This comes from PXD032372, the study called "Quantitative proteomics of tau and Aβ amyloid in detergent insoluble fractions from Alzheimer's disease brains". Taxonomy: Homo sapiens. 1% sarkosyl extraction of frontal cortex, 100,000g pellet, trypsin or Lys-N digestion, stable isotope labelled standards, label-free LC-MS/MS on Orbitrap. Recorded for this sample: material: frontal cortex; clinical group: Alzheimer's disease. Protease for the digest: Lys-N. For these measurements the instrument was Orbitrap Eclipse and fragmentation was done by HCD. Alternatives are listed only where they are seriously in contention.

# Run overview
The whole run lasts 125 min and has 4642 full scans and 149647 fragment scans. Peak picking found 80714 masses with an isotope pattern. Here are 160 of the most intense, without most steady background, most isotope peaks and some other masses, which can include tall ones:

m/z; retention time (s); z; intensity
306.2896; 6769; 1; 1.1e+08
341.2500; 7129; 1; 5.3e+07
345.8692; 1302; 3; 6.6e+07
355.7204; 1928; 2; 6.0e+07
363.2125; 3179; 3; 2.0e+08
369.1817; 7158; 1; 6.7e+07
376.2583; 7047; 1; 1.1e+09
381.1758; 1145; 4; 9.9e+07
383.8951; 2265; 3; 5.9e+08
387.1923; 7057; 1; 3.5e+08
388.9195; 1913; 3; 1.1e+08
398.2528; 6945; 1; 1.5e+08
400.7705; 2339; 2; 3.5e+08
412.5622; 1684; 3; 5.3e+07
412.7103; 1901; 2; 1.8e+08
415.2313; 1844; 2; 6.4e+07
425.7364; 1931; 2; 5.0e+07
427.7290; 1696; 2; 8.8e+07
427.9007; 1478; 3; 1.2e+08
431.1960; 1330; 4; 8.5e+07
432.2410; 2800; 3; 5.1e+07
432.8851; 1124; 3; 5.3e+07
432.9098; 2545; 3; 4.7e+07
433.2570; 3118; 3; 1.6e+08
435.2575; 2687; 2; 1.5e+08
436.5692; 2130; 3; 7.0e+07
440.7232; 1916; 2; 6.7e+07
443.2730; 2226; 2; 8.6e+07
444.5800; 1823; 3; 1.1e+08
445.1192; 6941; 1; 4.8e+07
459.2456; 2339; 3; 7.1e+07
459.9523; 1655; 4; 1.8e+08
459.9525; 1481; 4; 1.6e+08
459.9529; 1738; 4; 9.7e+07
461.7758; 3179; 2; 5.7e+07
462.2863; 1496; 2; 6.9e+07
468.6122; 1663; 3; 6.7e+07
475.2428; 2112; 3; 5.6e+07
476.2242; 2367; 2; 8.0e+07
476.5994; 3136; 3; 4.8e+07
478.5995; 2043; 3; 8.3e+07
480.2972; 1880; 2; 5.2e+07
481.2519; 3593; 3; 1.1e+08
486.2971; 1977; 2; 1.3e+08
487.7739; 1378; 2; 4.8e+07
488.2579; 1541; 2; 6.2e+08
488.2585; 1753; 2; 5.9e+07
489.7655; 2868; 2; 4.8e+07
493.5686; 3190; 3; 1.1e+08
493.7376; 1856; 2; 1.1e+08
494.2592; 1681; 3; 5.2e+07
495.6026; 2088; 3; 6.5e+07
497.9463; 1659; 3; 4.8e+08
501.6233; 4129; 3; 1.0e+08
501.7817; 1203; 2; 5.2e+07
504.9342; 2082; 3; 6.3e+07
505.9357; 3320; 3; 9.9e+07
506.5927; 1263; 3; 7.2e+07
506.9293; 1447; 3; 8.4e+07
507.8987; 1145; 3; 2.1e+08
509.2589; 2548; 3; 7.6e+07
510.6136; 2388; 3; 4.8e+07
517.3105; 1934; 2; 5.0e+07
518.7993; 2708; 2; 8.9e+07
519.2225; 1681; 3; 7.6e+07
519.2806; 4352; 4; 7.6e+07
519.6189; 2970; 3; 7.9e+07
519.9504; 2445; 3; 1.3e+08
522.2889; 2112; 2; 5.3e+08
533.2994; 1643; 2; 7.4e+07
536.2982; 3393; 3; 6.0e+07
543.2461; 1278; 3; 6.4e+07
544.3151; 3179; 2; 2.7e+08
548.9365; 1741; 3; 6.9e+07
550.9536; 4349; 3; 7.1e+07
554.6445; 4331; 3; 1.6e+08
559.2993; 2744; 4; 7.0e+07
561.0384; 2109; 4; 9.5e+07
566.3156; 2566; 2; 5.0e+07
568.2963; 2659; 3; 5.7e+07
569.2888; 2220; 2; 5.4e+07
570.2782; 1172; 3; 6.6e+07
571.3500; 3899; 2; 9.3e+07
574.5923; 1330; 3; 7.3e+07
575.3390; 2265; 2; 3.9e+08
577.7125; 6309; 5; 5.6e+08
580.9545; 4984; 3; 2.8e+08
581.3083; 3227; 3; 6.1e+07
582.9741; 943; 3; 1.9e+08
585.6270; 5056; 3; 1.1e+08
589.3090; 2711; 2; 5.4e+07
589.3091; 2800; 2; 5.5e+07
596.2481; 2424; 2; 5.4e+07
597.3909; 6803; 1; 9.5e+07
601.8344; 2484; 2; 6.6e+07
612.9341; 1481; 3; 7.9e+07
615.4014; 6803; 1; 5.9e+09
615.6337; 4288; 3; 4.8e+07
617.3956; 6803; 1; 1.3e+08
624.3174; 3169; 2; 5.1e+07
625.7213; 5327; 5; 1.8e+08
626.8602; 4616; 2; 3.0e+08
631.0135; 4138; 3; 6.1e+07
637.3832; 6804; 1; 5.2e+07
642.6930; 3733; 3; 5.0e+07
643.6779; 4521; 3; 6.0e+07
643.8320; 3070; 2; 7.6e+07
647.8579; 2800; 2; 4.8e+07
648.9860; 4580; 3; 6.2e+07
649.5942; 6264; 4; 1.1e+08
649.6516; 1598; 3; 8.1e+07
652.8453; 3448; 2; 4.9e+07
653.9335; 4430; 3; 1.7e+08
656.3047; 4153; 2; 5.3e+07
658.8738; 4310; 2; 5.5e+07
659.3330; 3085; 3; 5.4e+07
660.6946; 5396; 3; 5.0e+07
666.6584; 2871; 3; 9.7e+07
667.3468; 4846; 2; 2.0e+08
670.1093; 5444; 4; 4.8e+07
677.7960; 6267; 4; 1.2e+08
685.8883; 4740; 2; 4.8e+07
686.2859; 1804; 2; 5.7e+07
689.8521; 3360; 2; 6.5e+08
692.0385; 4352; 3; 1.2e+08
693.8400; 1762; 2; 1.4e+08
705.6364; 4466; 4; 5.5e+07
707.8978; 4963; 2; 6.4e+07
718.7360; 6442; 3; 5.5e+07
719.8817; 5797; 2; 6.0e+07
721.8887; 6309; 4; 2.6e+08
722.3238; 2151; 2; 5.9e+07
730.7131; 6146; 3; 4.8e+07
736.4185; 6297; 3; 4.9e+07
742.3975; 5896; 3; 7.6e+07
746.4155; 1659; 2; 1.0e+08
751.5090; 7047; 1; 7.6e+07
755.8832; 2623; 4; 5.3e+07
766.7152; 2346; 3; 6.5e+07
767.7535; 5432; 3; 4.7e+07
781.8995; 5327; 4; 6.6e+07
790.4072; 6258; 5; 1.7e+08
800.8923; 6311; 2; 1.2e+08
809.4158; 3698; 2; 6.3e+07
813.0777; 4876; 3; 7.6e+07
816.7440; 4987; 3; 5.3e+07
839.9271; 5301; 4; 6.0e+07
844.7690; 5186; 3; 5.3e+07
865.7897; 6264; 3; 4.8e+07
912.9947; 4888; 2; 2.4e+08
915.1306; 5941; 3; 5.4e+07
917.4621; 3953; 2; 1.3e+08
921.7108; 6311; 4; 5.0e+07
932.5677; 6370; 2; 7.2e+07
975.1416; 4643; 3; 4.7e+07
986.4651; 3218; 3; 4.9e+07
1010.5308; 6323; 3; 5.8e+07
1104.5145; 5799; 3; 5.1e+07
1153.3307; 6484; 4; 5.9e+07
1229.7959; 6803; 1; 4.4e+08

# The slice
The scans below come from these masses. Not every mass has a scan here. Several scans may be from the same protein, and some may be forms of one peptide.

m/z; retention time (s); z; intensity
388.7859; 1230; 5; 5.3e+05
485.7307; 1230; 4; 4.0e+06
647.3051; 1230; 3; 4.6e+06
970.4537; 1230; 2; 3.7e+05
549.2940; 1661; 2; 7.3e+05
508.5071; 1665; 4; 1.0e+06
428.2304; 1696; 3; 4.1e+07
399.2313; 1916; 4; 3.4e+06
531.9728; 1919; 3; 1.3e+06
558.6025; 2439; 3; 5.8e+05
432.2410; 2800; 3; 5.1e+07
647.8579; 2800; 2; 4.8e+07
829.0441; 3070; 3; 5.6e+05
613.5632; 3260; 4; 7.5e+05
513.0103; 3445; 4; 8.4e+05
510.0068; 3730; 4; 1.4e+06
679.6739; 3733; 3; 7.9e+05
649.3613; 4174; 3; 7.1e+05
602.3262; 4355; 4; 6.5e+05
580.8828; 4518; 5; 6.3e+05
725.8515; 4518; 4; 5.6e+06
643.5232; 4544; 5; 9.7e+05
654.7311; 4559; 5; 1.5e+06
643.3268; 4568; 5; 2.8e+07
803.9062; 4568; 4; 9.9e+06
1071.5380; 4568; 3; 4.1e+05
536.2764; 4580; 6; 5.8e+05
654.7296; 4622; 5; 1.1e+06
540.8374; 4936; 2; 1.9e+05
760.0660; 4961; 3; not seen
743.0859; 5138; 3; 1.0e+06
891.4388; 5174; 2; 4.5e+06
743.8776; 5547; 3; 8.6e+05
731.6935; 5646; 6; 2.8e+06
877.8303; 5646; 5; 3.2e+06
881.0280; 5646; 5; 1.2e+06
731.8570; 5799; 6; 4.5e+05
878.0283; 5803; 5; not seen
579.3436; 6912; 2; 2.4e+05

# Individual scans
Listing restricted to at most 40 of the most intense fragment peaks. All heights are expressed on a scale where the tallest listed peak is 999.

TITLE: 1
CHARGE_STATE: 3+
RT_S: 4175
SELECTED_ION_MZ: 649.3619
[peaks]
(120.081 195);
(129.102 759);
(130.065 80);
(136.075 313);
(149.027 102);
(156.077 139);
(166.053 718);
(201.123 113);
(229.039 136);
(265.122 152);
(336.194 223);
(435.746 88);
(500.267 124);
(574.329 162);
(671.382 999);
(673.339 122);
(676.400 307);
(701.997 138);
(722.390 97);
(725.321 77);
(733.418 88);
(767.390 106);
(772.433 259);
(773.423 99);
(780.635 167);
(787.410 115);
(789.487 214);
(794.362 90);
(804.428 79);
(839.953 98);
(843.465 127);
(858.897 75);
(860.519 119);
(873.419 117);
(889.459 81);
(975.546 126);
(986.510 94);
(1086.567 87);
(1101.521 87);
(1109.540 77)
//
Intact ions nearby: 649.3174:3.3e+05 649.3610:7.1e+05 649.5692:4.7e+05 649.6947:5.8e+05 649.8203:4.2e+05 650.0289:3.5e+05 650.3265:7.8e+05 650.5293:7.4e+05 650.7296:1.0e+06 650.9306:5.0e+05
Top hit: KAYLTVLADQATPTNRLA
Match probability: 0.90
Assigned peaks:
Y immonium 136.08
y6++ 336.19
y5 574.33
y6 671.38
b6 676.40
y7 772.43
b7 789.49
y8 843.47
b8 860.52
b9 975.55

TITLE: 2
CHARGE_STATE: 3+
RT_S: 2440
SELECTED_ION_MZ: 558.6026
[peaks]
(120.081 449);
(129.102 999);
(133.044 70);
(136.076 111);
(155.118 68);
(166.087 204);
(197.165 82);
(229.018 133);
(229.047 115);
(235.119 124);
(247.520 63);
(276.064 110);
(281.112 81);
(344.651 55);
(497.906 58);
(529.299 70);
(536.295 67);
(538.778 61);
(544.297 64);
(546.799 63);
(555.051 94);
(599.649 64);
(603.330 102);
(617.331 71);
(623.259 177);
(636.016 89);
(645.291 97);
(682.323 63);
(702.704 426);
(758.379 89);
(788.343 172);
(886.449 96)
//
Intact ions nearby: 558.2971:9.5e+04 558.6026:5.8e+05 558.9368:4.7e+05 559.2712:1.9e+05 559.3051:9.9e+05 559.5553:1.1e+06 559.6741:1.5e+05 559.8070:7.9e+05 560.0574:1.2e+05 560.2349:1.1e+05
Top hit: KLATDKNDPHLC[Carbamidomethyl]DF
Match probability: 0.90
Assigned peaks:
F immonium 120.08
C(cam) immonium 133.04
y1 166.09
y2 281.11
b5 529.30
b11++ 617.33
PHLC[Carbamidomethyl]D internal 623.26
y6 788.34
b8 886.45

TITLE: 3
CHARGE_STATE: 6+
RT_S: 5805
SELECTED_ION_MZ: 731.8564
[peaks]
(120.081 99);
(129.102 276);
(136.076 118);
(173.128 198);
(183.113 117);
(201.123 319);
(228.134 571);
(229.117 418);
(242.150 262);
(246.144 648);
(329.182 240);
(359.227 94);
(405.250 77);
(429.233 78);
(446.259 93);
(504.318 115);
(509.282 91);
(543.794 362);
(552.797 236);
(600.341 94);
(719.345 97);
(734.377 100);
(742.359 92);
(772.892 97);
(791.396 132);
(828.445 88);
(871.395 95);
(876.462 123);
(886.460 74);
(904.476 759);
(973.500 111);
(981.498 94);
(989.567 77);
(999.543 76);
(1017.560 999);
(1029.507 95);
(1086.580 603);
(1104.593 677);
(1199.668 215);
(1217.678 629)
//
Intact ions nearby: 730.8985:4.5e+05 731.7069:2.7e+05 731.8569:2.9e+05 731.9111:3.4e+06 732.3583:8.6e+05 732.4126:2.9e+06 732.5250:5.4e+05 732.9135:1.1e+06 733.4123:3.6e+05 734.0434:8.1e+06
Top hit: KLQN[Deamidated]QRGGRIFLQDIKKPDC[Carbamidomethyl]DDWESGLNAMEC[Carbamidomethyl]ALHLE
Match probability: 0.20
Runners-up: KLQNQRGGRIFLQDIKKPDC[Carbamidomethyl]DDWESGLN[Deamidated]AMEC[Carbamidomethyl]ALHLE (prob. 0.10); KLQNQRGGRIFLQ[Deamidated]DIKKPDC[Carbamidomethyl]DDWESGLNAMEC[Carbamidomethyl]ALHLE (prob. 0.05); KLQ[Deamidated]NQRGGRIFLQDIKKPDC[Carbamidomethyl]DDWESGLNAMEC[Carbamidomethyl]ALHLE (prob. 0.05); something unlisted (prob. 0.60)
Same sequence; the site is what is uncertain.
Assigned peaks under the best match:
F immonium 120.08
y6 742.36
b14++ 828.45
y7 871.40
b22+++ 876.46
b24+++ 981.50
b26+++ 1029.51

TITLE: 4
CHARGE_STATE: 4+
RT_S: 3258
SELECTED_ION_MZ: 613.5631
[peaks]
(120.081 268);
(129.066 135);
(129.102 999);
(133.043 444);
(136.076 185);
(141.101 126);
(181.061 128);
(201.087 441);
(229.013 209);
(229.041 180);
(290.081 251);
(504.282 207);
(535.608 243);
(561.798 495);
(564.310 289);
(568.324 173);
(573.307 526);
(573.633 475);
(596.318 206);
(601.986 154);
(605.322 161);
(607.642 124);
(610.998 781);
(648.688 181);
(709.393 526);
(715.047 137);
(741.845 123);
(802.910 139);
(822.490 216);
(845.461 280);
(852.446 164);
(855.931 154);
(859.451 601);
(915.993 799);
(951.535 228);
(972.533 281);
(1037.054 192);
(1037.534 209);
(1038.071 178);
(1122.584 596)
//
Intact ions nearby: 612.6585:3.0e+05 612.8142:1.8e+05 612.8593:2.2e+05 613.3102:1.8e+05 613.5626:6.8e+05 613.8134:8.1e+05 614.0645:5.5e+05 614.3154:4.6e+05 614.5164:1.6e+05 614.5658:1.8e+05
Top hit: KQSAKDHIVDPRDNILIEC[Carbamidomethyl]EA
Match probability: 0.90
Assigned peaks:
b2-H2O++ 120.08
C(cam) immonium 133.04
y2-H2O 201.09
EC[Carbamidomethyl] internal 290.08
b9++ 504.28
b14+++ 535.61
b10++ 561.80
b15+++ 573.31
PRDNI internal 596.32
b16+++ 611.00
b17+++ 648.69
PRDNIL internal 709.39
b14++ 802.91
b15++ 859.45
b16++ 915.99
b17++ 972.53
b18++ 1037.05
b10 1122.58

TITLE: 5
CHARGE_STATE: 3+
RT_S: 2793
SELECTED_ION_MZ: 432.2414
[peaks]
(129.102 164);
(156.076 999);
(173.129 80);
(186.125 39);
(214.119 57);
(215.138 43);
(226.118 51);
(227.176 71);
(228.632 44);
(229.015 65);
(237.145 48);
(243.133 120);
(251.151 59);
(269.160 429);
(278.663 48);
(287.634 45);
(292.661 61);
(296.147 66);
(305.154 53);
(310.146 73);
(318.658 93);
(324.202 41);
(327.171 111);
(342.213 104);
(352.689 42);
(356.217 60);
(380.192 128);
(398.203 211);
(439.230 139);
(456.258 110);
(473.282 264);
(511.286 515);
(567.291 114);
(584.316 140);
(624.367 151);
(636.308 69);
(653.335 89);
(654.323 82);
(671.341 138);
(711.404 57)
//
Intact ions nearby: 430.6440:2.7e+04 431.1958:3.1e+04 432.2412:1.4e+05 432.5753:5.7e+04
Top hit: KNVNQSLLELH
Match probability: 0.99
Assigned peaks:
y1 156.08
NV-CO internal 186.13
NV internal 214.12
LE-CO internal 215.14
b2-NH3 226.12
LL internal 227.18
b4++ 228.63
LE internal 243.13
y2-H2O 251.15
y2 269.16
b5++ 292.66
b3-H2O 324.20
b6-H2O++ 327.17
b3 342.21
LLE internal 356.22
y3-H2O 380.19
y3 398.20
b4-NH3 439.23
b4 456.26
y4 511.29
b5-NH3 567.29
b5 584.32
y5 624.37
b6-H2O 653.34
b6-NH3 654.32
b6 671.34
y6 711.40

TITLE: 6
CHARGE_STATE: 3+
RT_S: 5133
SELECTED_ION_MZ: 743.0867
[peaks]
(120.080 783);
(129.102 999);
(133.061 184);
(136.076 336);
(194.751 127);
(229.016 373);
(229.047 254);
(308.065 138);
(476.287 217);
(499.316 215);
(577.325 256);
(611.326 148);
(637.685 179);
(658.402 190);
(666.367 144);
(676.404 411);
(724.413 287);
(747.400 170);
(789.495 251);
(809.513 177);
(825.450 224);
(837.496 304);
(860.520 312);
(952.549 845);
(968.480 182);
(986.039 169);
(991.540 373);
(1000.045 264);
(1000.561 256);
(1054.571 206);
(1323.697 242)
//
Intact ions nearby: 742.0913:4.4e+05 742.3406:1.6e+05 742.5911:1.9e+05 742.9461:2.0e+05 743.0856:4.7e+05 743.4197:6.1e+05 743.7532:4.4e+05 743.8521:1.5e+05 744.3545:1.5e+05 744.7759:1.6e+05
Compared with scan 1, the neutral mass is about 281.17 Da heavier. Shared peaks include scan 1's b6, b7 and b8. Shifted by that mass: that scan's y6 to 952.55 (y9 here).
Top hit: KAYLTVLADQATPTNRLAALP
Match probability: 0.90
Assigned peaks:
Y immonium 136.08
b4 476.29
b5 577.33
b6-H2O 658.40
b6 676.40
b7 789.50
y8-H2O 837.50
b8 860.52
y9 952.55
b19-NH3++ 991.54
b19++ 1000.05

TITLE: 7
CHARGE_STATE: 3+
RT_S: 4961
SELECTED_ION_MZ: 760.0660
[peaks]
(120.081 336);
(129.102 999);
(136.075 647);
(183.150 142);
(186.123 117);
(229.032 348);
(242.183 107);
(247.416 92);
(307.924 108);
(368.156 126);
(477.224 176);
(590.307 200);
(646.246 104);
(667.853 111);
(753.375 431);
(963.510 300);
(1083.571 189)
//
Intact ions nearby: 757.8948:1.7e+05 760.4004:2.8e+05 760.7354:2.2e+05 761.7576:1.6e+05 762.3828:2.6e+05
Top hit: KLTVSWLKDDEPLYIGNRM
Match probability: 0.90
Assigned peaks:
Y immonium 136.08
b2 242.18
y4 477.22
y5 590.31
y6 753.38
y8 963.51

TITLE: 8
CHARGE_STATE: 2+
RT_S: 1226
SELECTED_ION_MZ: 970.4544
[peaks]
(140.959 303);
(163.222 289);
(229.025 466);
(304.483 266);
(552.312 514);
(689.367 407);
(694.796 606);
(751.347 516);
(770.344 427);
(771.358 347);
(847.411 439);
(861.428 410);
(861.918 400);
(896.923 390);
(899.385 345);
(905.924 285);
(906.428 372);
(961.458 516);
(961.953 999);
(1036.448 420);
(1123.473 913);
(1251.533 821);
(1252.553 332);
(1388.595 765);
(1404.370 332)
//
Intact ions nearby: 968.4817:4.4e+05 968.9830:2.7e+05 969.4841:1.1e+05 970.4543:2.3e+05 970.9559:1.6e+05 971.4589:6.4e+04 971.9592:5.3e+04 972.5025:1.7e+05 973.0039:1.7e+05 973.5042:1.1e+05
Top hit: KYFLHQSHEEREHAE
Match probability: 0.99
Assigned peaks:
b4 552.31
b5 689.37
y11++ 694.80
y12++ 751.35
y6 770.34
b14++ 896.92
y7 899.39
p-H2O++ 961.46
p-NH3++ 961.95
y8 1036.45
y9 1123.47
y10 1251.53
y11 1388.60

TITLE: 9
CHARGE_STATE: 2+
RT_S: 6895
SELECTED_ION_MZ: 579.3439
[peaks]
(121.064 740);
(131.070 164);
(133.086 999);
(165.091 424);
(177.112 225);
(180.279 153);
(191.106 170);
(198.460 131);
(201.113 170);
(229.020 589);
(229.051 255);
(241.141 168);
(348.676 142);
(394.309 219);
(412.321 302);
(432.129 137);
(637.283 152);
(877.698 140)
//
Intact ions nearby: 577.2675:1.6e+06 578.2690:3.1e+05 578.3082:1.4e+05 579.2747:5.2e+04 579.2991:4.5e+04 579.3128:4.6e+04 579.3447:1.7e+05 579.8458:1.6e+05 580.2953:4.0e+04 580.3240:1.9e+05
Top hit: unidentified

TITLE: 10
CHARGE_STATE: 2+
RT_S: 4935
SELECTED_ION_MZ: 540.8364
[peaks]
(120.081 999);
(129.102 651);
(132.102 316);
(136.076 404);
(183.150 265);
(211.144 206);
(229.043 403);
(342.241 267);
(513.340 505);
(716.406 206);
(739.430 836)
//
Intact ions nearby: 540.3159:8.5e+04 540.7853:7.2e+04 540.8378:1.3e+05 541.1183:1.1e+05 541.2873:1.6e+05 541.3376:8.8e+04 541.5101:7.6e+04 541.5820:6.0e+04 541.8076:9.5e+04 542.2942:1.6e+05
Top hit: KSAILPEPLL
Match probability: 0.90
Assigned peaks:
y1 132.10
y3 342.24
b5 513.34
b7 739.43

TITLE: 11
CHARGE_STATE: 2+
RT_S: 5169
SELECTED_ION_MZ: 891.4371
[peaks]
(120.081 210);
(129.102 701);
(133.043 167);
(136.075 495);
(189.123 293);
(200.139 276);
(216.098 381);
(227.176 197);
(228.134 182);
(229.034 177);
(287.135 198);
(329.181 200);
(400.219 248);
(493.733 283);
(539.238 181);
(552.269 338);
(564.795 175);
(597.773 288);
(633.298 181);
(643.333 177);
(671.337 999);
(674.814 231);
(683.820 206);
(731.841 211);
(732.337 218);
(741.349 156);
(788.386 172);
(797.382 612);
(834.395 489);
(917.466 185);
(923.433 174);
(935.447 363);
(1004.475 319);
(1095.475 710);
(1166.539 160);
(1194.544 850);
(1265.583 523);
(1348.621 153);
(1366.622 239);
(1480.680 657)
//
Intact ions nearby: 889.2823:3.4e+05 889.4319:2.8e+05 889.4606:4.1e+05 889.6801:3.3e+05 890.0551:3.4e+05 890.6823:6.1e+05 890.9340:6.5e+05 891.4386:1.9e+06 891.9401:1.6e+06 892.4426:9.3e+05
Top hit: KEDQGIYTC[Carbamidomethyl]VATNILG
Match probability: 0.99
Assigned peaks:
C(cam) immonium 133.04
Y immonium 136.08
y2 189.12
NI-CO internal 200.14
TN internal 216.10
IL internal 227.18
NI internal 228.13
ATN internal 287.14
TNI internal 329.18
ATNI internal 400.22
b9-H2O++ 539.24
b10++ 597.77
b11++ 633.30
b6 671.34
b12-H2O++ 674.81
b12++ 683.82
b13-H2O++ 731.84
b13-H2O++ iso1 732.34
b14-H2O++ 788.39
b14++ 797.38
b7 834.40
b8 935.45
b9 1095.48
b10 1194.54
b11 1265.58
b12-H2O 1348.62
b12 1366.62
b13 1480.68

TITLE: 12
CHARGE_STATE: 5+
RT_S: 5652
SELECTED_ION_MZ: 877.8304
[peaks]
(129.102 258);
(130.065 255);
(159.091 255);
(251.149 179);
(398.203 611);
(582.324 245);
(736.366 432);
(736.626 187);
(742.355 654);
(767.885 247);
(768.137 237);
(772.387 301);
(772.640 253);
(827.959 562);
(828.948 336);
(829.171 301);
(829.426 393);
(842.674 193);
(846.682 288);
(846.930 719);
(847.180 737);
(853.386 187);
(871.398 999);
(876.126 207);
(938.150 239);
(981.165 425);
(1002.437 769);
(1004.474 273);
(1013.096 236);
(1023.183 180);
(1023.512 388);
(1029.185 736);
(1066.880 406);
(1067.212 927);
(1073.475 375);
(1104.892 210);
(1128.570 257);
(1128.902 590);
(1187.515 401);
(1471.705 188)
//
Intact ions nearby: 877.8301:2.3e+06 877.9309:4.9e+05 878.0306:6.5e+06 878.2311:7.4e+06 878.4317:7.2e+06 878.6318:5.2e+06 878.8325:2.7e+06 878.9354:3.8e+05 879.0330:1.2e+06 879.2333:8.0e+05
Top hit: KLQNQRGGRIFLQDIKKPDC[Carbamidomethyl]DDWESGLNAMEC[Carbamidomethyl]ALHLE
Match probability: 0.90
Assigned peaks:
W immonium 159.09
LH internal 251.15
y3 398.20
y5 582.32
y6 742.36
b14++ 827.96
y7-H2O 853.39
y7 871.40
b22+++ 876.13
b23+++ 938.15
b24+++ 981.17
y8 1002.44
b26+++ 1029.19
b27+++ 1066.88
b27+++ iso1 1067.21
y9 1073.48
b28+++ 1104.89
b29+++ 1128.57
b29+++ iso1 1128.90
y10 1187.52

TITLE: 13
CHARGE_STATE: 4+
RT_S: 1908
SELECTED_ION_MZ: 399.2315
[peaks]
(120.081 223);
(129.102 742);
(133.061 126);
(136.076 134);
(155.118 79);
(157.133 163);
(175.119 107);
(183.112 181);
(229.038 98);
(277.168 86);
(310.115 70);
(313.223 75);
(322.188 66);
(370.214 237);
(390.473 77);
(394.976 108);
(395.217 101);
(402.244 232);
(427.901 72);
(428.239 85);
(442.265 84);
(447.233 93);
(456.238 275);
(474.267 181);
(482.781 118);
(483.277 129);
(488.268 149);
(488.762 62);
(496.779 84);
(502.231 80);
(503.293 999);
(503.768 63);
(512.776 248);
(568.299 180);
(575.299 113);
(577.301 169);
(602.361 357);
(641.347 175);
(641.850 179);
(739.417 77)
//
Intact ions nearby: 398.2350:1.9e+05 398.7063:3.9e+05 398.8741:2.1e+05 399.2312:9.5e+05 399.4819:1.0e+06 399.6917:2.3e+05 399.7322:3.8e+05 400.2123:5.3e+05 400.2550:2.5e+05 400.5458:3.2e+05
Top hit: KAIKELGDHVTNLR
Match probability: 0.99
Assigned peaks:
y1 175.12
b2-NH3 183.11
b5-NH3++ 277.17
GDH internal 310.12
b3 313.22
y6++ 370.21
p-NH3++++ 394.98
y3 402.24
y11+++ 427.90
y11+++ iso1 428.24
AIKE internal 442.27
y8-H2O++ 447.23
y8++ 456.24
b9-NH3++ 488.27
b9++ 496.78
y4 503.29
y9++ 512.78
y10-H2O++ 568.30
y10++ 577.30
y5 602.36
y11++ 641.35
y11++ iso1 641.85
y6 739.42

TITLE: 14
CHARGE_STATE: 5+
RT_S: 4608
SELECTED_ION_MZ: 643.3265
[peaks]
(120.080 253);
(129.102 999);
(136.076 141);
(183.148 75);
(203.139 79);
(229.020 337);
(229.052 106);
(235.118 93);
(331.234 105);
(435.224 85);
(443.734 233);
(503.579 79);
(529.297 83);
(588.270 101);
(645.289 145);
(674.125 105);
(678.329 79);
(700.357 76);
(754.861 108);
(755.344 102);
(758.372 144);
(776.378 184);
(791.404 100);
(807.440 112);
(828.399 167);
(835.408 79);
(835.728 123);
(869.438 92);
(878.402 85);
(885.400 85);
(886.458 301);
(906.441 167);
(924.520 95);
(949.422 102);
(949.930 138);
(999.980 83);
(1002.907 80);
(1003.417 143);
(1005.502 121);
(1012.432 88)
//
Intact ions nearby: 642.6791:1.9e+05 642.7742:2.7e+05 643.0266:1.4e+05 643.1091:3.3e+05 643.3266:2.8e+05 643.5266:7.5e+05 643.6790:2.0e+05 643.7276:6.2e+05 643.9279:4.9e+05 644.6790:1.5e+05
Top hit: KLATDKNDPHLC[Carbamidomethyl]DFIETHYLNEQVKAI
Match probability: 0.90
Assigned peaks:
F immonium 120.08
Y immonium 136.08
y2 203.14
y3 331.23
b8-NH3++ 435.22
b8++ 443.73
b13+++ 503.58
b5 529.30
b13++ 754.86
y19+++ 776.38
b14++ 828.40
b8-NH3 869.44
b8 886.46
b17++ 999.98

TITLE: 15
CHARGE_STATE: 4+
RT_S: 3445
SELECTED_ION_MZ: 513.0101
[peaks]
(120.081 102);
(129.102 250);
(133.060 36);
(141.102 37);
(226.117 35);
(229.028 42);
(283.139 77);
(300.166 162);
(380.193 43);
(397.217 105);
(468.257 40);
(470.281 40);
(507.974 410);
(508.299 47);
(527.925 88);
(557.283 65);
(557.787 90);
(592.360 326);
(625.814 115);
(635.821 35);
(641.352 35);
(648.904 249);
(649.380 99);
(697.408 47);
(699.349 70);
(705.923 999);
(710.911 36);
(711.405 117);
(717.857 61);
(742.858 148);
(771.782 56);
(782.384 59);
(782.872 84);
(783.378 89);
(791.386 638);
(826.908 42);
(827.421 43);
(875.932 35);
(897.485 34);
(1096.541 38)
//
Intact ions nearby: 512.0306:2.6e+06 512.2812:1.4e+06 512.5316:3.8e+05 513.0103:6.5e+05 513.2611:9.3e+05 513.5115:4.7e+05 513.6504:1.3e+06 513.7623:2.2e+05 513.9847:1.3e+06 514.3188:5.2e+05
Top hit: KGNPAPSFHWTRNSRFF
Match probability: 0.90
Assigned peaks:
F immonium 120.08
b5-NH3++ 226.12
b3-NH3 283.14
b3 300.17
b4-NH3 380.19
b4 397.22
b5 468.26
y12+++ 527.93
y8++ 557.28
y8++ iso1 557.79
y9++ 625.81
y10++ 699.35
y11++ 742.86
b8-NH3 782.38
y12-NH3++ 782.87
y12-NH3++ iso1 783.38
y12++ 791.39
y13++ 826.91
y8-NH3 1096.54

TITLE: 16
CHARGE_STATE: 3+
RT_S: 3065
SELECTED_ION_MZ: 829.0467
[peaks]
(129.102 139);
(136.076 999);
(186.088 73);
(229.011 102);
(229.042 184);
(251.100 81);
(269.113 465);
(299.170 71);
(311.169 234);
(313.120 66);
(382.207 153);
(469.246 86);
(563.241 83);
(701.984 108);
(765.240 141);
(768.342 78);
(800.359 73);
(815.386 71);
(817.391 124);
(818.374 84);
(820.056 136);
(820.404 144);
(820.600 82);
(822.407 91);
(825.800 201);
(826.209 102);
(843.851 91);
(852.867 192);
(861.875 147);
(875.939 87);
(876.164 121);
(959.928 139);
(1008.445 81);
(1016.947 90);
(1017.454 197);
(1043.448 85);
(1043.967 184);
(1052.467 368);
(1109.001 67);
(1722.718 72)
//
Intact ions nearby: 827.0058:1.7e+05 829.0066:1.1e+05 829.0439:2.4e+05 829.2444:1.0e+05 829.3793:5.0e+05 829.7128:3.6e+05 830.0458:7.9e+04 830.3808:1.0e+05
Top hit: KDKEETEGNESSEATSPVNAIYS
Match probability: 0.60
Runners-up: something unlisted (prob. 0.40)
Assigned peaks:
Y immonium 136.08
NA internal 186.09
y2-H2O 251.10
y2 269.11
NAI internal 299.17
PVN internal 311.17
PVNA internal 382.21
b16-H2O++ 852.87
b16++ 861.88
b18++ 959.93
b19-NH3++ 1008.45
b19++ 1016.95
b19++ iso1 1017.45
b20++ 1052.47
b21++ 1109.00
b16 1722.72

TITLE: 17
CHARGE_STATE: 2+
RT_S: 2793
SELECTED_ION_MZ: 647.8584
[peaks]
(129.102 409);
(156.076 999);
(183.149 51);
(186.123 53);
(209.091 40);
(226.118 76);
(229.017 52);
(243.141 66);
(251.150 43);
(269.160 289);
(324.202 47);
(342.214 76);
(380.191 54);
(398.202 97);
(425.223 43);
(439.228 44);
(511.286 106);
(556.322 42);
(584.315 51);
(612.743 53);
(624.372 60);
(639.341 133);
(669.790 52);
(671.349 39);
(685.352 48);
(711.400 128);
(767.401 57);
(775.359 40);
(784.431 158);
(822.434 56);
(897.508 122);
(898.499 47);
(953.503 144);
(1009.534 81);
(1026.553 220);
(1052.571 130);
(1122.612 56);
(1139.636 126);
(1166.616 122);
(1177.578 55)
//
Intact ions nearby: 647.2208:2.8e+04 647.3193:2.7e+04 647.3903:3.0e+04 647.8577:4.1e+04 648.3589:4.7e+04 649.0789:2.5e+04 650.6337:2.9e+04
The same neutral mass as scan 5, in a different charge state and at about the same time. Shared peaks include that scan's b5, b6, y1, y2, y3, y4, y5 and y6.
Top hit: KNVNQSLLELH
Match probability: 0.99
Assigned peaks:
y1 156.08
b2-NH3 226.12
b2 243.14
y2-H2O 251.15
y2 269.16
b3-H2O 324.20
b3 342.21
y3-H2O 380.19
y3 398.20
b4-NH3 439.23
y4 511.29
a5 556.32
b5 584.32
y5 624.37
p-NH3++ 639.34
b6 671.35
y6 711.40
b7-NH3 767.40
b7 784.43
y7-NH3 822.43
b8 897.51
y8 953.50
b9-NH3 1009.53
b9 1026.55
y9 1052.57
b10-NH3 1122.61
b10 1139.64
y10 1166.62

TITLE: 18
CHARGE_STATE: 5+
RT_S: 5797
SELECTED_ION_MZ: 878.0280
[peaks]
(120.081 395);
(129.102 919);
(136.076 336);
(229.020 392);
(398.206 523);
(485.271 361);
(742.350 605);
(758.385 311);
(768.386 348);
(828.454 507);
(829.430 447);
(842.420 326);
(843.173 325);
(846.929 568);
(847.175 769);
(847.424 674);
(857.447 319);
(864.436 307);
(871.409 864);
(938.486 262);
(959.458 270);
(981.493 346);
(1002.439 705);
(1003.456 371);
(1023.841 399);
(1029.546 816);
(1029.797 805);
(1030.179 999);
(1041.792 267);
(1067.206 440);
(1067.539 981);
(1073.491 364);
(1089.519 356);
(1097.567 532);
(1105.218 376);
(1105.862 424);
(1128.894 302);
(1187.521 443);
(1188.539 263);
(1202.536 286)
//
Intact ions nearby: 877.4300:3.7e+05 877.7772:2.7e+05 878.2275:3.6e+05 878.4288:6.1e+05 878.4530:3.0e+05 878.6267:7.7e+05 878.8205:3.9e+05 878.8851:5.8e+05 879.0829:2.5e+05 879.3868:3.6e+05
Compared with scan 12, this peptide measures about 0.99 Da heavier. The peaks in common include scan 12's y3, y6, y7, y8, y9 and y10. Shifted by that mass, divided by the ion's charge: scan 12's b14++ to 828.45, b23+++ to 938.49, b24+++ to 981.49, b27+++ to 1067.21, b28+++ to 1105.22.
Top hit: KLQN[Deamidated]QRGGRIFLQDIKKPDC[Carbamidomethyl]DDWESGLNAMEC[Carbamidomethyl]ALHLE
Match probability: 0.55
Runners-up: KLQNQRGGRIFLQ[Deamidated]DIKKPDC[Carbamidomethyl]DDWESGLNAMEC[Carbamidomethyl]ALHLE (prob. 0.10); KLQ[Deamidated]NQRGGRIFLQDIKKPDC[Carbamidomethyl]DDWESGLNAMEC[Carbamidomethyl]ALHLE (prob. 0.10); KLQNQ[Deamidated]RGGRIFLQDIKKPDC[Carbamidomethyl]DDWESGLNAMEC[Carbamidomethyl]ALHLE (prob. 0.10); something unlisted (prob. 0.15)
Same sequence; the site is what is uncertain.
Assigned peaks under the best match:
F immonium 120.08
y3 398.21
b4 485.27
y6 742.35
b14++ 828.45
y7 871.41
b23+++ 938.49
b24+++ 981.49
y8 1002.44
y26+++ 1029.80
b27+++ 1067.21
b27+++ iso1 1067.54
y9 1073.49
b28+++ 1105.22
b29+++ 1128.89
y10 1187.52

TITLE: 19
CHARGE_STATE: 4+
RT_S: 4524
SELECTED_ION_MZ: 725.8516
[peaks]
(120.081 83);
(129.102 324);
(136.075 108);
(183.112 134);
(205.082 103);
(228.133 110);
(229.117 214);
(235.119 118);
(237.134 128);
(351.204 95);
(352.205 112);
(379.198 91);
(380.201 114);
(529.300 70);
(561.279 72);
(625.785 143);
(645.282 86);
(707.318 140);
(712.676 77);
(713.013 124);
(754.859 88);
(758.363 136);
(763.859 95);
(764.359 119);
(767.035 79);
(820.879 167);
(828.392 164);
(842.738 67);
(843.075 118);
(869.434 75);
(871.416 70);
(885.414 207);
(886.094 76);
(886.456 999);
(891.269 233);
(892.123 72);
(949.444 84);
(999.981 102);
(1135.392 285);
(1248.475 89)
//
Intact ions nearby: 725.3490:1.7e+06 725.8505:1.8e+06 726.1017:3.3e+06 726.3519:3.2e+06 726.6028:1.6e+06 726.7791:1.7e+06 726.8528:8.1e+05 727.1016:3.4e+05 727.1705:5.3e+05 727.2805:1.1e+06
Relative to scan 14, the neutral mass is about 312.22 Da lighter. Recurring here: that scan's b5, b8, b13++, b14++ and b17++.
Top hit: KLATDKNDPHLC[Carbamidomethyl]DFIETHYLNEQV
Match probability: 0.90
Assigned peaks:
F immonium 120.08
Y immonium 136.08
y2-H2O 228.13
y2-NH3 229.12
PH internal 235.12
b5 529.30
b18+++ 712.68
b18+++ iso1 713.01
b13++ 754.86
b19+++ 767.04
b14++ 828.39
b21+++ 842.74
b21+++ iso1 843.08
b8-NH3 869.43
y7-NH3 885.41
b8 886.46
b17++ 999.98

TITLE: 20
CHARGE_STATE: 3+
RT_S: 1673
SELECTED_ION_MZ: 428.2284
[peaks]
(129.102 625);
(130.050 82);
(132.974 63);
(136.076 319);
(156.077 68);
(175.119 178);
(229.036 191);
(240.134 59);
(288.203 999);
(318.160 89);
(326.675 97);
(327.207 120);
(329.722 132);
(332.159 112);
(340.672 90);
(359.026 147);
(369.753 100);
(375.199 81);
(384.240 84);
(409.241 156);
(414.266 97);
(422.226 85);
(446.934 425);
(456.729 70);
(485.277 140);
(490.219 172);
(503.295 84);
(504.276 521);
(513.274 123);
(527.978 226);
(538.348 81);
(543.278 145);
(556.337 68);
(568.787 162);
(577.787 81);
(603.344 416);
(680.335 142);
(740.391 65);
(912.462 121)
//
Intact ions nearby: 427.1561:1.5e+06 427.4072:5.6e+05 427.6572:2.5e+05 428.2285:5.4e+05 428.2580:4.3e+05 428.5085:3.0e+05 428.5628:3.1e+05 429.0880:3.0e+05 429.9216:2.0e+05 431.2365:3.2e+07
Top hit: KELGDHVTN[Deamidated]LR
Match probability: 0.99
Assigned peaks:
y1 175.12
b2-H2O 240.13
y2 288.20
b6-NH3++ 332.16
b6++ 340.67
p-H2O+++ 422.23
y8++ 456.73
y4 504.28
y9++ 513.27
b5 543.28
y10-H2O++ 568.79
y10++ 577.79
y5 603.34
b6 680.34

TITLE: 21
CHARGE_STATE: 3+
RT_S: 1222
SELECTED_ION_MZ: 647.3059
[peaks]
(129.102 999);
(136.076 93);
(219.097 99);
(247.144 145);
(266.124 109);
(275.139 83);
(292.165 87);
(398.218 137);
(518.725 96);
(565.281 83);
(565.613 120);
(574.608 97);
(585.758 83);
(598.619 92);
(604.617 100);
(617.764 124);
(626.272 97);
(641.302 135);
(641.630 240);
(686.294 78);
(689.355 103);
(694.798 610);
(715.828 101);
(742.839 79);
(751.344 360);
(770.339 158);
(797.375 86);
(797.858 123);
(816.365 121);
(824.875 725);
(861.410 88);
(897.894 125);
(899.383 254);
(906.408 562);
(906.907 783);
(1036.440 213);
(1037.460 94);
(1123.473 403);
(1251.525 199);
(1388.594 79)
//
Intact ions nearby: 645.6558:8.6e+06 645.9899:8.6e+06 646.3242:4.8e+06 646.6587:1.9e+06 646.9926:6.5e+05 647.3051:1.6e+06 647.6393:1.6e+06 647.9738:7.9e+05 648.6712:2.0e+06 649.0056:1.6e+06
Same neutral mass as scan 8, in a different charge state and at about the same time. Shared peaks include that scan's y6, y7, y8, y9, y10, y11, y11++ and y12++.
Top hit: KYFLHQSHEEREHAE
Match probability: 0.99
Assigned peaks:
Y immonium 136.08
y2 219.10
HQ internal 266.12
b2-NH3 275.14
b2 292.17
FLH internal 398.22
y8++ 518.73
y10-NH3++ 617.76
y10++ 626.27
y5 641.30
p-NH3+++ 641.63
y11++ 694.80
y12++ 751.34
y6 770.34
y13-NH3++ 816.37
y13++ 824.88
b13++ 861.41
y14-NH3++ 897.89
y7 899.38
y14++ 906.41
y14++ iso1 906.91
y8 1036.44
y9 1123.47
y10 1251.53
y11 1388.59

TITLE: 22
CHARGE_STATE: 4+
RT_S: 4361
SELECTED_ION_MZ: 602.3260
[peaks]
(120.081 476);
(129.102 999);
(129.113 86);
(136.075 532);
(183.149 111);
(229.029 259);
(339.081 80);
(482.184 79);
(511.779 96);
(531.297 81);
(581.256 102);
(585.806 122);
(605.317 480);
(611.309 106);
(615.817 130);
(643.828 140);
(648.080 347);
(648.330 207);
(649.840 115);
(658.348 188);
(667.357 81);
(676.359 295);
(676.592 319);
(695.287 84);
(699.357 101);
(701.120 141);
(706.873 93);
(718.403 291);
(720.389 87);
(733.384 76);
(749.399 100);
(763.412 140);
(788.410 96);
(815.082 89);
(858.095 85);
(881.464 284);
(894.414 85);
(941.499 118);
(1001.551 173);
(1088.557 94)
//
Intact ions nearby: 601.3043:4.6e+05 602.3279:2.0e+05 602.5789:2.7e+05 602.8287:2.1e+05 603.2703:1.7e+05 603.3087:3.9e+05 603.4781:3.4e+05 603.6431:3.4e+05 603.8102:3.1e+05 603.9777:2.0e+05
Compared with scan 7, this peptide measures about 128.10 Da heavier. Moved by the same mass: scan 7's y4 to 605.32 (y5 here), y5 to 718.40 (y6 here), y6 to 881.46 (y7 here).
Top hit: KLTVSWLKDDEPLYIGNRMK
Match probability: 0.90
Assigned peaks:
y1-H2O 129.10
R immonium 129.11
Y immonium 136.08
y5 605.32
b11-NH3++ 649.84
b11++ 658.35
b12++ 706.87
y6 718.40
b13++ 763.41
y7 881.46

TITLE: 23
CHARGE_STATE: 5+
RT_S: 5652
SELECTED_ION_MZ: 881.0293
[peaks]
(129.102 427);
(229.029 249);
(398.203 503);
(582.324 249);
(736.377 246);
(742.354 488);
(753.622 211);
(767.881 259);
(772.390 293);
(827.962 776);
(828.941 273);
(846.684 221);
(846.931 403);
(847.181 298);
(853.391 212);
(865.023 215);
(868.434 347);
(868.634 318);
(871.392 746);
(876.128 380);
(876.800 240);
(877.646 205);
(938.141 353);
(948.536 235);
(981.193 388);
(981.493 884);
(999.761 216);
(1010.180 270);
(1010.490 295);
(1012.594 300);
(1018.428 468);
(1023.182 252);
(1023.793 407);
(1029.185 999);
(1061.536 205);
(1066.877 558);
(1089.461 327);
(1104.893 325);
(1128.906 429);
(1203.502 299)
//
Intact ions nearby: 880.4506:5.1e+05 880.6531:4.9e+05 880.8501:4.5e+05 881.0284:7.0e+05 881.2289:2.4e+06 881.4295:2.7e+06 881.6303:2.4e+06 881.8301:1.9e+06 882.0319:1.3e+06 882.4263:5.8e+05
Compared with scan 12, the neutral mass is about 15.99 Da heavier. The peaks in common include that scan's b23+++, b26+++, b27+++, b28+++, y3, y5, y6 and y7. Moved by the same mass: scan 12's y8 to 1018.43, y9 to 1089.46, y10 to 1203.50.
Top hit: KLQNQRGGRIFLQDIKKPDC[Carbamidomethyl]DDWESGLNAM[Oxidation]EC[Carbamidomethyl]ALHLE
Match probability: 0.90
Assigned peaks:
y3 398.20
y5 582.32
y6 742.35
b14++ 827.96
y7-H2O 853.39
y7 871.39
b22+++ 876.13
b23+++ 938.14
b16++ 948.54
b25+++ 1010.18
b17++ 1012.59
y8 1018.43
b26+++ 1029.19
b27+++ 1066.88
y9 1089.46
b28+++ 1104.89
y10 1203.50

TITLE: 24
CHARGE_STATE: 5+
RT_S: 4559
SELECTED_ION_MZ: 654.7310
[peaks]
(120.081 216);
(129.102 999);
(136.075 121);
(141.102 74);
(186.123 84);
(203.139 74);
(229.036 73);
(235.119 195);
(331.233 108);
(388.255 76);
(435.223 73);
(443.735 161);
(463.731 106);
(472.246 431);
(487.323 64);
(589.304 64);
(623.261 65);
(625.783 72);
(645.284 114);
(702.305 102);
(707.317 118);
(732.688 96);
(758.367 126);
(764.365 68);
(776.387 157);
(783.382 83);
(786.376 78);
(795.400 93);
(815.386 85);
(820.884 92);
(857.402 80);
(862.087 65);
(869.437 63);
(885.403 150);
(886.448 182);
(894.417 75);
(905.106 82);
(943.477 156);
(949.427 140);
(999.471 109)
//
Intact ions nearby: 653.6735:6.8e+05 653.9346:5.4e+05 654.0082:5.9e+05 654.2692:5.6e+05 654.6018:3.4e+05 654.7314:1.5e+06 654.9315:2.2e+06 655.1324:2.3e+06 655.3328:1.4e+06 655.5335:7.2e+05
Top hit: none found

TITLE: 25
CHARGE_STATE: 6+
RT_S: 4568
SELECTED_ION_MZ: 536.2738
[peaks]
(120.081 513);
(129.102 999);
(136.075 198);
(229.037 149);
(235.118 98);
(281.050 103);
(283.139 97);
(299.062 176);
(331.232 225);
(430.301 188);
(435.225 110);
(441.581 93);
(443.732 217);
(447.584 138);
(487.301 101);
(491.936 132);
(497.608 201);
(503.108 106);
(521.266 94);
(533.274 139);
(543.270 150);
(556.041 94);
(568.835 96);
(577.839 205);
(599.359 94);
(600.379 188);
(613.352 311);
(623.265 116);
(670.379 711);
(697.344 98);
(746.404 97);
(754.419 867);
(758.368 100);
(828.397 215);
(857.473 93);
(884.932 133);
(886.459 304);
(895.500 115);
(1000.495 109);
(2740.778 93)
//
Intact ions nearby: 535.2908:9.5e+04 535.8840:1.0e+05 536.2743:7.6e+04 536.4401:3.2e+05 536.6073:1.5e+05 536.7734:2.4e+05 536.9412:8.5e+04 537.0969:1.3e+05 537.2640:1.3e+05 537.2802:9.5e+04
Same neutral mass as scan 14, in a different charge state. Shared peaks include scan 14's b8, b8++, b14++ and y3.
Top hit: KLATDKNDPHLC[Carbamidomethyl]DFIETHYLNEQVKAI
Match probability: 0.60
Runners-up: something unlisted (prob. 0.40)
Assigned peaks:
F immonium 120.08
Y immonium 136.08
PH internal 235.12
y3 331.23
y4 430.30
b8++ 443.73
p-H2O^6 533.27
y6-NH3 670.38
b12++ 697.34
b14++ 828.40
b15++ 884.93
b8 886.46

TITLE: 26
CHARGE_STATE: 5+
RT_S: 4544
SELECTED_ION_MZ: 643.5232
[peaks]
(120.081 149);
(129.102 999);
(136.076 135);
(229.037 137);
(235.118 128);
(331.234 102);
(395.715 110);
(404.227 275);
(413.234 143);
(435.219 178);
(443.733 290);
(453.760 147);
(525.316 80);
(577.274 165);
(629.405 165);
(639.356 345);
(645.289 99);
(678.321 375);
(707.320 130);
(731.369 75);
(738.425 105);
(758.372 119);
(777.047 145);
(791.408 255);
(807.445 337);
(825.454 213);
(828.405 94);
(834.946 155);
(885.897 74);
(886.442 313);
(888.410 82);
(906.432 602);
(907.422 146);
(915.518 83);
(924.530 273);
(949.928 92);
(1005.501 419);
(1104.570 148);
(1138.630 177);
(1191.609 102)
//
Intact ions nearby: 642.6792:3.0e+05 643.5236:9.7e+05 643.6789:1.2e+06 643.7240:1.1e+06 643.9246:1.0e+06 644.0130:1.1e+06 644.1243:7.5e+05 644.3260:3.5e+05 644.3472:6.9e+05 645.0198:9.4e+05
Top hit: KLATDKNDPHLC[Carbamidomethyl]DFIETHYLN[Deamidated]EQVKAI
Match probability: 0.45
Runners-up: KLATDKNDPHLC[Carbamidomethyl]DFIETHYLNEQ[Deamidated]VKAI (prob. 0.10); something unlisted (prob. 0.45)
Same sequence; the site is what is uncertain.
Assigned peaks under the best match:
F immonium 120.08
Y immonium 136.08
y3 331.23
b8-NH3++ 435.22
b8++ 443.73
b14++ 828.41
y8 915.52

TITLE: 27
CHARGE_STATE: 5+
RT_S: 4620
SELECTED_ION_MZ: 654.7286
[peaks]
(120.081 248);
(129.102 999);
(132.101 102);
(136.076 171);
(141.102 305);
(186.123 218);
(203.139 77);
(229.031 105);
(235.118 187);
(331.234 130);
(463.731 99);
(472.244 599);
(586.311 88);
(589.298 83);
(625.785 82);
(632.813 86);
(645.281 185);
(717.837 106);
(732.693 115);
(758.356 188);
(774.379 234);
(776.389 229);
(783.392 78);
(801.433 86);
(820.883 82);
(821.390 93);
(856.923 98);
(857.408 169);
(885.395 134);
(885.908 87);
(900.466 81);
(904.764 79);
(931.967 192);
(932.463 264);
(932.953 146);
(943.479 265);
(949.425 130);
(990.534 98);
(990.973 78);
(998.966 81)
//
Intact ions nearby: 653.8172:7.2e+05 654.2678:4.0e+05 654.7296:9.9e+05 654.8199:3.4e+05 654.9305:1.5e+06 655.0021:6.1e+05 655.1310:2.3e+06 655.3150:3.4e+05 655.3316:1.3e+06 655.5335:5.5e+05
Top hit: [Carbamidomethyl]-KLATDKNDPHLC[Carbamidomethyl]DFIETHYLNEQVKAI
Match probability: 0.15
Runners-up: KLATD[Carbamidomethyl]KNDPHLC[Carbamidomethyl]DFIETHYLNEQVKAI (prob. 0.10); something unlisted (prob. 0.75)
Same sequence; the site is what is uncertain.
Assigned peaks under the best match:
F immonium 120.08
y1 132.10
Y immonium 136.08
b2-H2O++ 141.10
b1 186.12
y2 203.14
PH internal 235.12
y3 331.23
b8-NH3++ 463.73
b8++ 472.24
b5 586.31
b10++ 589.30
b13-H2O++ 774.38
y19+++ 776.39
y7 801.43
b14++ 856.92
b22+++ 904.76
b8 943.48

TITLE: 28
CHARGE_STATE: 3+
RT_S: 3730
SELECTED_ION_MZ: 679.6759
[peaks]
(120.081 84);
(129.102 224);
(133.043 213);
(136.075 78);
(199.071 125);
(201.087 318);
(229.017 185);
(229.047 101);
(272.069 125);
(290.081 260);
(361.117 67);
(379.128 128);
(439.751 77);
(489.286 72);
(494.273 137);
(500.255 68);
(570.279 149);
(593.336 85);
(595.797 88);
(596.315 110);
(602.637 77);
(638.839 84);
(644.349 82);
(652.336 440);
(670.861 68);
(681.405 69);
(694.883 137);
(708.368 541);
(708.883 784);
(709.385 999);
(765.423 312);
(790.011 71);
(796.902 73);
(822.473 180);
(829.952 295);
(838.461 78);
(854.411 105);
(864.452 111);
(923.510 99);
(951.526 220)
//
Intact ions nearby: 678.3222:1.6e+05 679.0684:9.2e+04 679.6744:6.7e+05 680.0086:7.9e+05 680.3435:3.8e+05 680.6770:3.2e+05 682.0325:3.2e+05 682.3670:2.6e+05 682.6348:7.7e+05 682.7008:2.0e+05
Relative to scan 4, the neutral mass is about 414.22 Da lighter. Moved by the same mass, divided by the ion's charge: scan 4's b10 to 708.37 (b6 here), b14++ to 595.80 (b10++ here), b15++ to 652.34 (b11++ here), b16++ to 708.88 (b12++ here), b17++ to 765.42 (b13++ here).
Top hit: KDHIVDPRDNILIEC[Carbamidomethyl]EA
Match probability: 0.99
Assigned peaks:
C(cam) immonium 133.04
y2-H2O 201.09
EC[Carbamidomethyl]-H2O internal 272.07
EC[Carbamidomethyl] internal 290.08
y3-H2O 361.12
y3 379.13
b4 494.27
b5 593.34
b10++ 595.80
PRDNI internal 596.32
b11++ 652.34
b6 708.37
b12++ 708.88
b12++ iso1 709.39
b13++ 765.42
b14++ 829.95

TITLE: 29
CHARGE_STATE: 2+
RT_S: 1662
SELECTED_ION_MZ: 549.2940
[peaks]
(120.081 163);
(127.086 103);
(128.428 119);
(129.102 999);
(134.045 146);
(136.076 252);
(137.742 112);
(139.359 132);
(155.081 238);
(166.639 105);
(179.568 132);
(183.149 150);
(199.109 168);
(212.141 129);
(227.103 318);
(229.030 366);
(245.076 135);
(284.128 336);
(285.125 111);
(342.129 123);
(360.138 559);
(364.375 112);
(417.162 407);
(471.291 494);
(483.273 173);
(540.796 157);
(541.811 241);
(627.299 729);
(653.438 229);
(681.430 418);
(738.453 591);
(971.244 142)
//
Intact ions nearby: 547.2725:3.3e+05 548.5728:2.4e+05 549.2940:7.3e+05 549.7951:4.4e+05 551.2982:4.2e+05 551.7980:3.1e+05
Top hit: KKDVPLGPED
Match probability: 0.90
Assigned peaks:
GP-CO internal 127.09
y1 134.05
GP internal 155.08
PE-CO internal 199.11
PE internal 227.10
y2-H2O 245.08
y3-H2O 342.13
y3 360.14
y4 417.16
b4 471.29
y6 627.30
a6 653.44
b6 681.43
b7 738.45

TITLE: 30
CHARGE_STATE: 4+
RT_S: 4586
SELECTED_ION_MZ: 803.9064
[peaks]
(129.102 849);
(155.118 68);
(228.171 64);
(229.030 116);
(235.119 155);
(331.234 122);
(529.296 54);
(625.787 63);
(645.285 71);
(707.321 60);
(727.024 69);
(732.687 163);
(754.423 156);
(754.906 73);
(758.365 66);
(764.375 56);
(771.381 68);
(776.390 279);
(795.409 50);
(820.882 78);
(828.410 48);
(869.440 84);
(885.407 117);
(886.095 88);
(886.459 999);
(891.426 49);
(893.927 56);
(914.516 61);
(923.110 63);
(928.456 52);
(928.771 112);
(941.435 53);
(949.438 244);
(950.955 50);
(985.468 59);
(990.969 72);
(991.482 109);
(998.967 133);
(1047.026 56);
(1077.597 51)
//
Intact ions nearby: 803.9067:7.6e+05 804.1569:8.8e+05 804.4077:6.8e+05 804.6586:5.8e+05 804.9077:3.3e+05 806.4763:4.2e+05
The same neutral mass as scan 14, at another charge and at about the same time. Shared peaks include scan 14's b5, b8, b14++, y3 and y19+++.
Top hit: KLATDKNDPHLC[Carbamidomethyl]DFIETHYLNEQVKAI
Match probability: 0.90
Assigned peaks:
VK internal 228.17
PH internal 235.12
y3 331.23
b5 529.30
b7-NH3 754.42
y19+++ 776.39
b14++ 828.41
b8-NH3 869.44
b8 886.46
y8 914.52
b23+++ 928.46
b17-H2O++ 990.97
b17-NH3++ 991.48
y17++ 1047.03
y9 1077.60

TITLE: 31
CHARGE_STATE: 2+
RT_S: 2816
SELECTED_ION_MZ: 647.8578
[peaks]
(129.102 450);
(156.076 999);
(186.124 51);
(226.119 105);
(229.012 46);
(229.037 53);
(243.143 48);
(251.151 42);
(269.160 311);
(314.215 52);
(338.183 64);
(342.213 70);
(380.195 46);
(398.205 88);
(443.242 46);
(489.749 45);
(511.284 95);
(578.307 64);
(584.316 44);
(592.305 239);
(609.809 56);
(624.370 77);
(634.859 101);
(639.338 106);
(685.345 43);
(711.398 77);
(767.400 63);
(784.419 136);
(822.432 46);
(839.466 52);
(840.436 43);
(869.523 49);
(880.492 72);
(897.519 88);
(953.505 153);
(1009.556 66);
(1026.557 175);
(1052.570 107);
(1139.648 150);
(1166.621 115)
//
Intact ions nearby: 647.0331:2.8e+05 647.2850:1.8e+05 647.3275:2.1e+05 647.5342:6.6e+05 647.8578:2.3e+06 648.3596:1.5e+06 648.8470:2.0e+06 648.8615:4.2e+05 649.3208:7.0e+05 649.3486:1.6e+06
Same precursor as scan 17 and at about the same time. Shared peaks include scan 17's y2, y3, y4, y5, y6, y8, y9 and y10.
Top hit: KNVNQSLLELH
Match probability: 0.99
Assigned peaks:
y1 156.08
b2-NH3 226.12
b2 243.14
y2-H2O 251.15
y2 269.16
a3 314.22
b3 342.21
y3-H2O 380.20
y3 398.21
y4 511.28
b5 584.32
y5 624.37
p-NH3++ 639.34
y6 711.40
b7-NH3 767.40
b7 784.42
y7-NH3 822.43
y7 839.47
a8 869.52
b8-NH3 880.49
b8 897.52
y8 953.51
b9 1026.56
y9 1052.57
b10 1139.65
y10 1166.62

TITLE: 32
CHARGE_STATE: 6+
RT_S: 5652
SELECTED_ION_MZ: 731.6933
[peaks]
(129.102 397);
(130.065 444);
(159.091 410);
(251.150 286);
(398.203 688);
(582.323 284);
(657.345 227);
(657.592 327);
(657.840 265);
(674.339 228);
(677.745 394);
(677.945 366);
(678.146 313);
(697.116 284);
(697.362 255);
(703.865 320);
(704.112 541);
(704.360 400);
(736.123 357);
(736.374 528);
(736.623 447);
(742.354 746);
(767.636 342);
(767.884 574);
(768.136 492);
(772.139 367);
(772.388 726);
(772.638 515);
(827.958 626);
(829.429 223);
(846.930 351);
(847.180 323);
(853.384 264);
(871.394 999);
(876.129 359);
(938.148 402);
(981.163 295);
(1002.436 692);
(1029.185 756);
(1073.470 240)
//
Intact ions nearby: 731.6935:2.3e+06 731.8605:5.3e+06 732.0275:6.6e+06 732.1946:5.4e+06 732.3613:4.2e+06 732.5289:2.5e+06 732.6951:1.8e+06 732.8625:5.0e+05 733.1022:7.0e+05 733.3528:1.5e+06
The same neutral mass as scan 12, in a different charge state and at about the same time. The peaks in common include scan 12's b24+++, b26+++, y3, y5, y6, y7, y8 and y9.
Top hit: KLQNQRGGRIFLQDIKKPDC[Carbamidomethyl]DDWESGLNAMEC[Carbamidomethyl]ALHLE
Match probability: 0.90
Assigned peaks:
W immonium 159.09
y3 398.20
y5 582.32
y6 742.35
b14++ 827.96
y7-H2O 853.38
y7 871.39
b22+++ 876.13
b23+++ 938.15
b24+++ 981.16
y8 1002.44
b26+++ 1029.19
y9 1073.47

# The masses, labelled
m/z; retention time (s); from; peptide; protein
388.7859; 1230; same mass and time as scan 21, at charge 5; KYFLHQSHEEREHAE; FTH1
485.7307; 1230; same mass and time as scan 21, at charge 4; KYFLHQSHEEREHAE; FTH1
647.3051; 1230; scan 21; KYFLHQSHEEREHAE; FTH1
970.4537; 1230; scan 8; KYFLHQSHEEREHAE; FTH1
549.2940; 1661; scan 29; KKDVPLGPED; NFASC
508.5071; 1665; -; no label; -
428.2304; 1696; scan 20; KELGDHVTN[Deamidated]LR; FTH1
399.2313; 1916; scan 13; KAIKELGDHVTNLR; FTH1
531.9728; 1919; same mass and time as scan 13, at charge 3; KAIKELGDHVTNLR; FTH1
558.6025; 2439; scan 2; KLATDKNDPHLC[Carbamidomethyl]DF; FTH1
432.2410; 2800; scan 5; KNVNQSLLELH; FTH1 (or a close relative)
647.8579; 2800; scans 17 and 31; KNVNQSLLELH; FTH1 (or a close relative)
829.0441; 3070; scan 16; KDKEETEGNESSEATSPVNAIYS (uncertain); NFASC, if the peptide is right
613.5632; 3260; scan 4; KQSAKDHIVDPRDNILIEC[Carbamidomethyl]EA; NFASC
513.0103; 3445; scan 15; KGNPAPSFHWTRNSRFF; NFASC
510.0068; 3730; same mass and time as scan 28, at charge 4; KDHIVDPRDNILIEC[Carbamidomethyl]EA; NFASC
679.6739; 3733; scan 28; KDHIVDPRDNILIEC[Carbamidomethyl]EA; NFASC
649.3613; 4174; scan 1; KAYLTVLADQATPTNRLA; NFASC
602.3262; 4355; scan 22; KLTVSWLKDDEPLYIGNRMK; NFASC
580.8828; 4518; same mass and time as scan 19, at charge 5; KLATDKNDPHLC[Carbamidomethyl]DFIETHYLNEQV; FTH1
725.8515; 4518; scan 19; KLATDKNDPHLC[Carbamidomethyl]DFIETHYLNEQV; FTH1
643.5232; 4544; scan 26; KLATDKNDPHLC[Carbamidomethyl]DFIETHYLN[Deamidated]EQVKAI (only a guess); FTH1, if the peptide is right
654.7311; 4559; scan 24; no label; -
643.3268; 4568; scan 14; KLATDKNDPHLC[Carbamidomethyl]DFIETHYLNEQVKAI; FTH1
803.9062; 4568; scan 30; KLATDKNDPHLC[Carbamidomethyl]DFIETHYLNEQVKAI; FTH1
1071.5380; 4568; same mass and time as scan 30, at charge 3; KLATDKNDPHLC[Carbamidomethyl]DFIETHYLNEQVKAI; FTH1
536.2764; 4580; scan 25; KLATDKNDPHLC[Carbamidomethyl]DFIETHYLNEQVKAI (uncertain); FTH1, if the peptide is right
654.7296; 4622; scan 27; [Carbamidomethyl]-KLATDKNDPHLC[Carbamidomethyl]DFIETHYLNEQVKAI (only a guess); FTH1, if the peptide is right
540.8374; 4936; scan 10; KSAILPEPLL; DLGAP2
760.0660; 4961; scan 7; KLTVSWLKDDEPLYIGNRM; NFASC
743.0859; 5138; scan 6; KAYLTVLADQATPTNRLAALP; NFASC
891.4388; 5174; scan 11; KEDQGIYTC[Carbamidomethyl]VATNILG; NFASC
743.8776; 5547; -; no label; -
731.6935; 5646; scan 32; KLQNQRGGRIFLQDIKKPDC[Carbamidomethyl]DDWESGLNAMEC[Carbamidomethyl]ALHLE; FTH1
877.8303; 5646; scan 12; KLQNQRGGRIFLQDIKKPDC[Carbamidomethyl]DDWESGLNAMEC[Carbamidomethyl]ALHLE; FTH1
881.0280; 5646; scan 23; KLQNQRGGRIFLQDIKKPDC[Carbamidomethyl]DDWESGLNAM[Oxidation]EC[Carbamidomethyl]ALHLE; FTH1
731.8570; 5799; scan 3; KLQN[Deamidated]QRGGRIFLQDIKKPDC[Carbamidomethyl]DDWESGLNAMEC[Carbamidomethyl]ALHLE (only a guess); FTH1, if the peptide is right
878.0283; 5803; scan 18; KLQN[Deamidated]QRGGRIFLQDIKKPDC[Carbamidomethyl]DDWESGLNAMEC[Carbamidomethyl]ALHLE (site uncertain); FTH1
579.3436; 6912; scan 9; no label; -

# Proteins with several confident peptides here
- Scans 1, 4, 6, 7, 11, 15, 22, 28 and 29: 9 peptides of Neurofascin (NFASC, O94856). These scans cover residues 45-82, 493-508, 552-571, 604-624 and 1251-1260 of its 1347 residues. Scan 16 may belong here too.
- Scans 2, 5, 8, 12, 13, 14, 17, 18, 19, 20, 21, 23, 30, 31 and 32: 8 peptides of Ferritin heavy chain (FTH1, P02794). These scans cover residues 54-68 and 72-157 of its 183 residues. 1 of the peptides could also come from a close relative. Scans 3, 25, 26 and 27 may belong here too.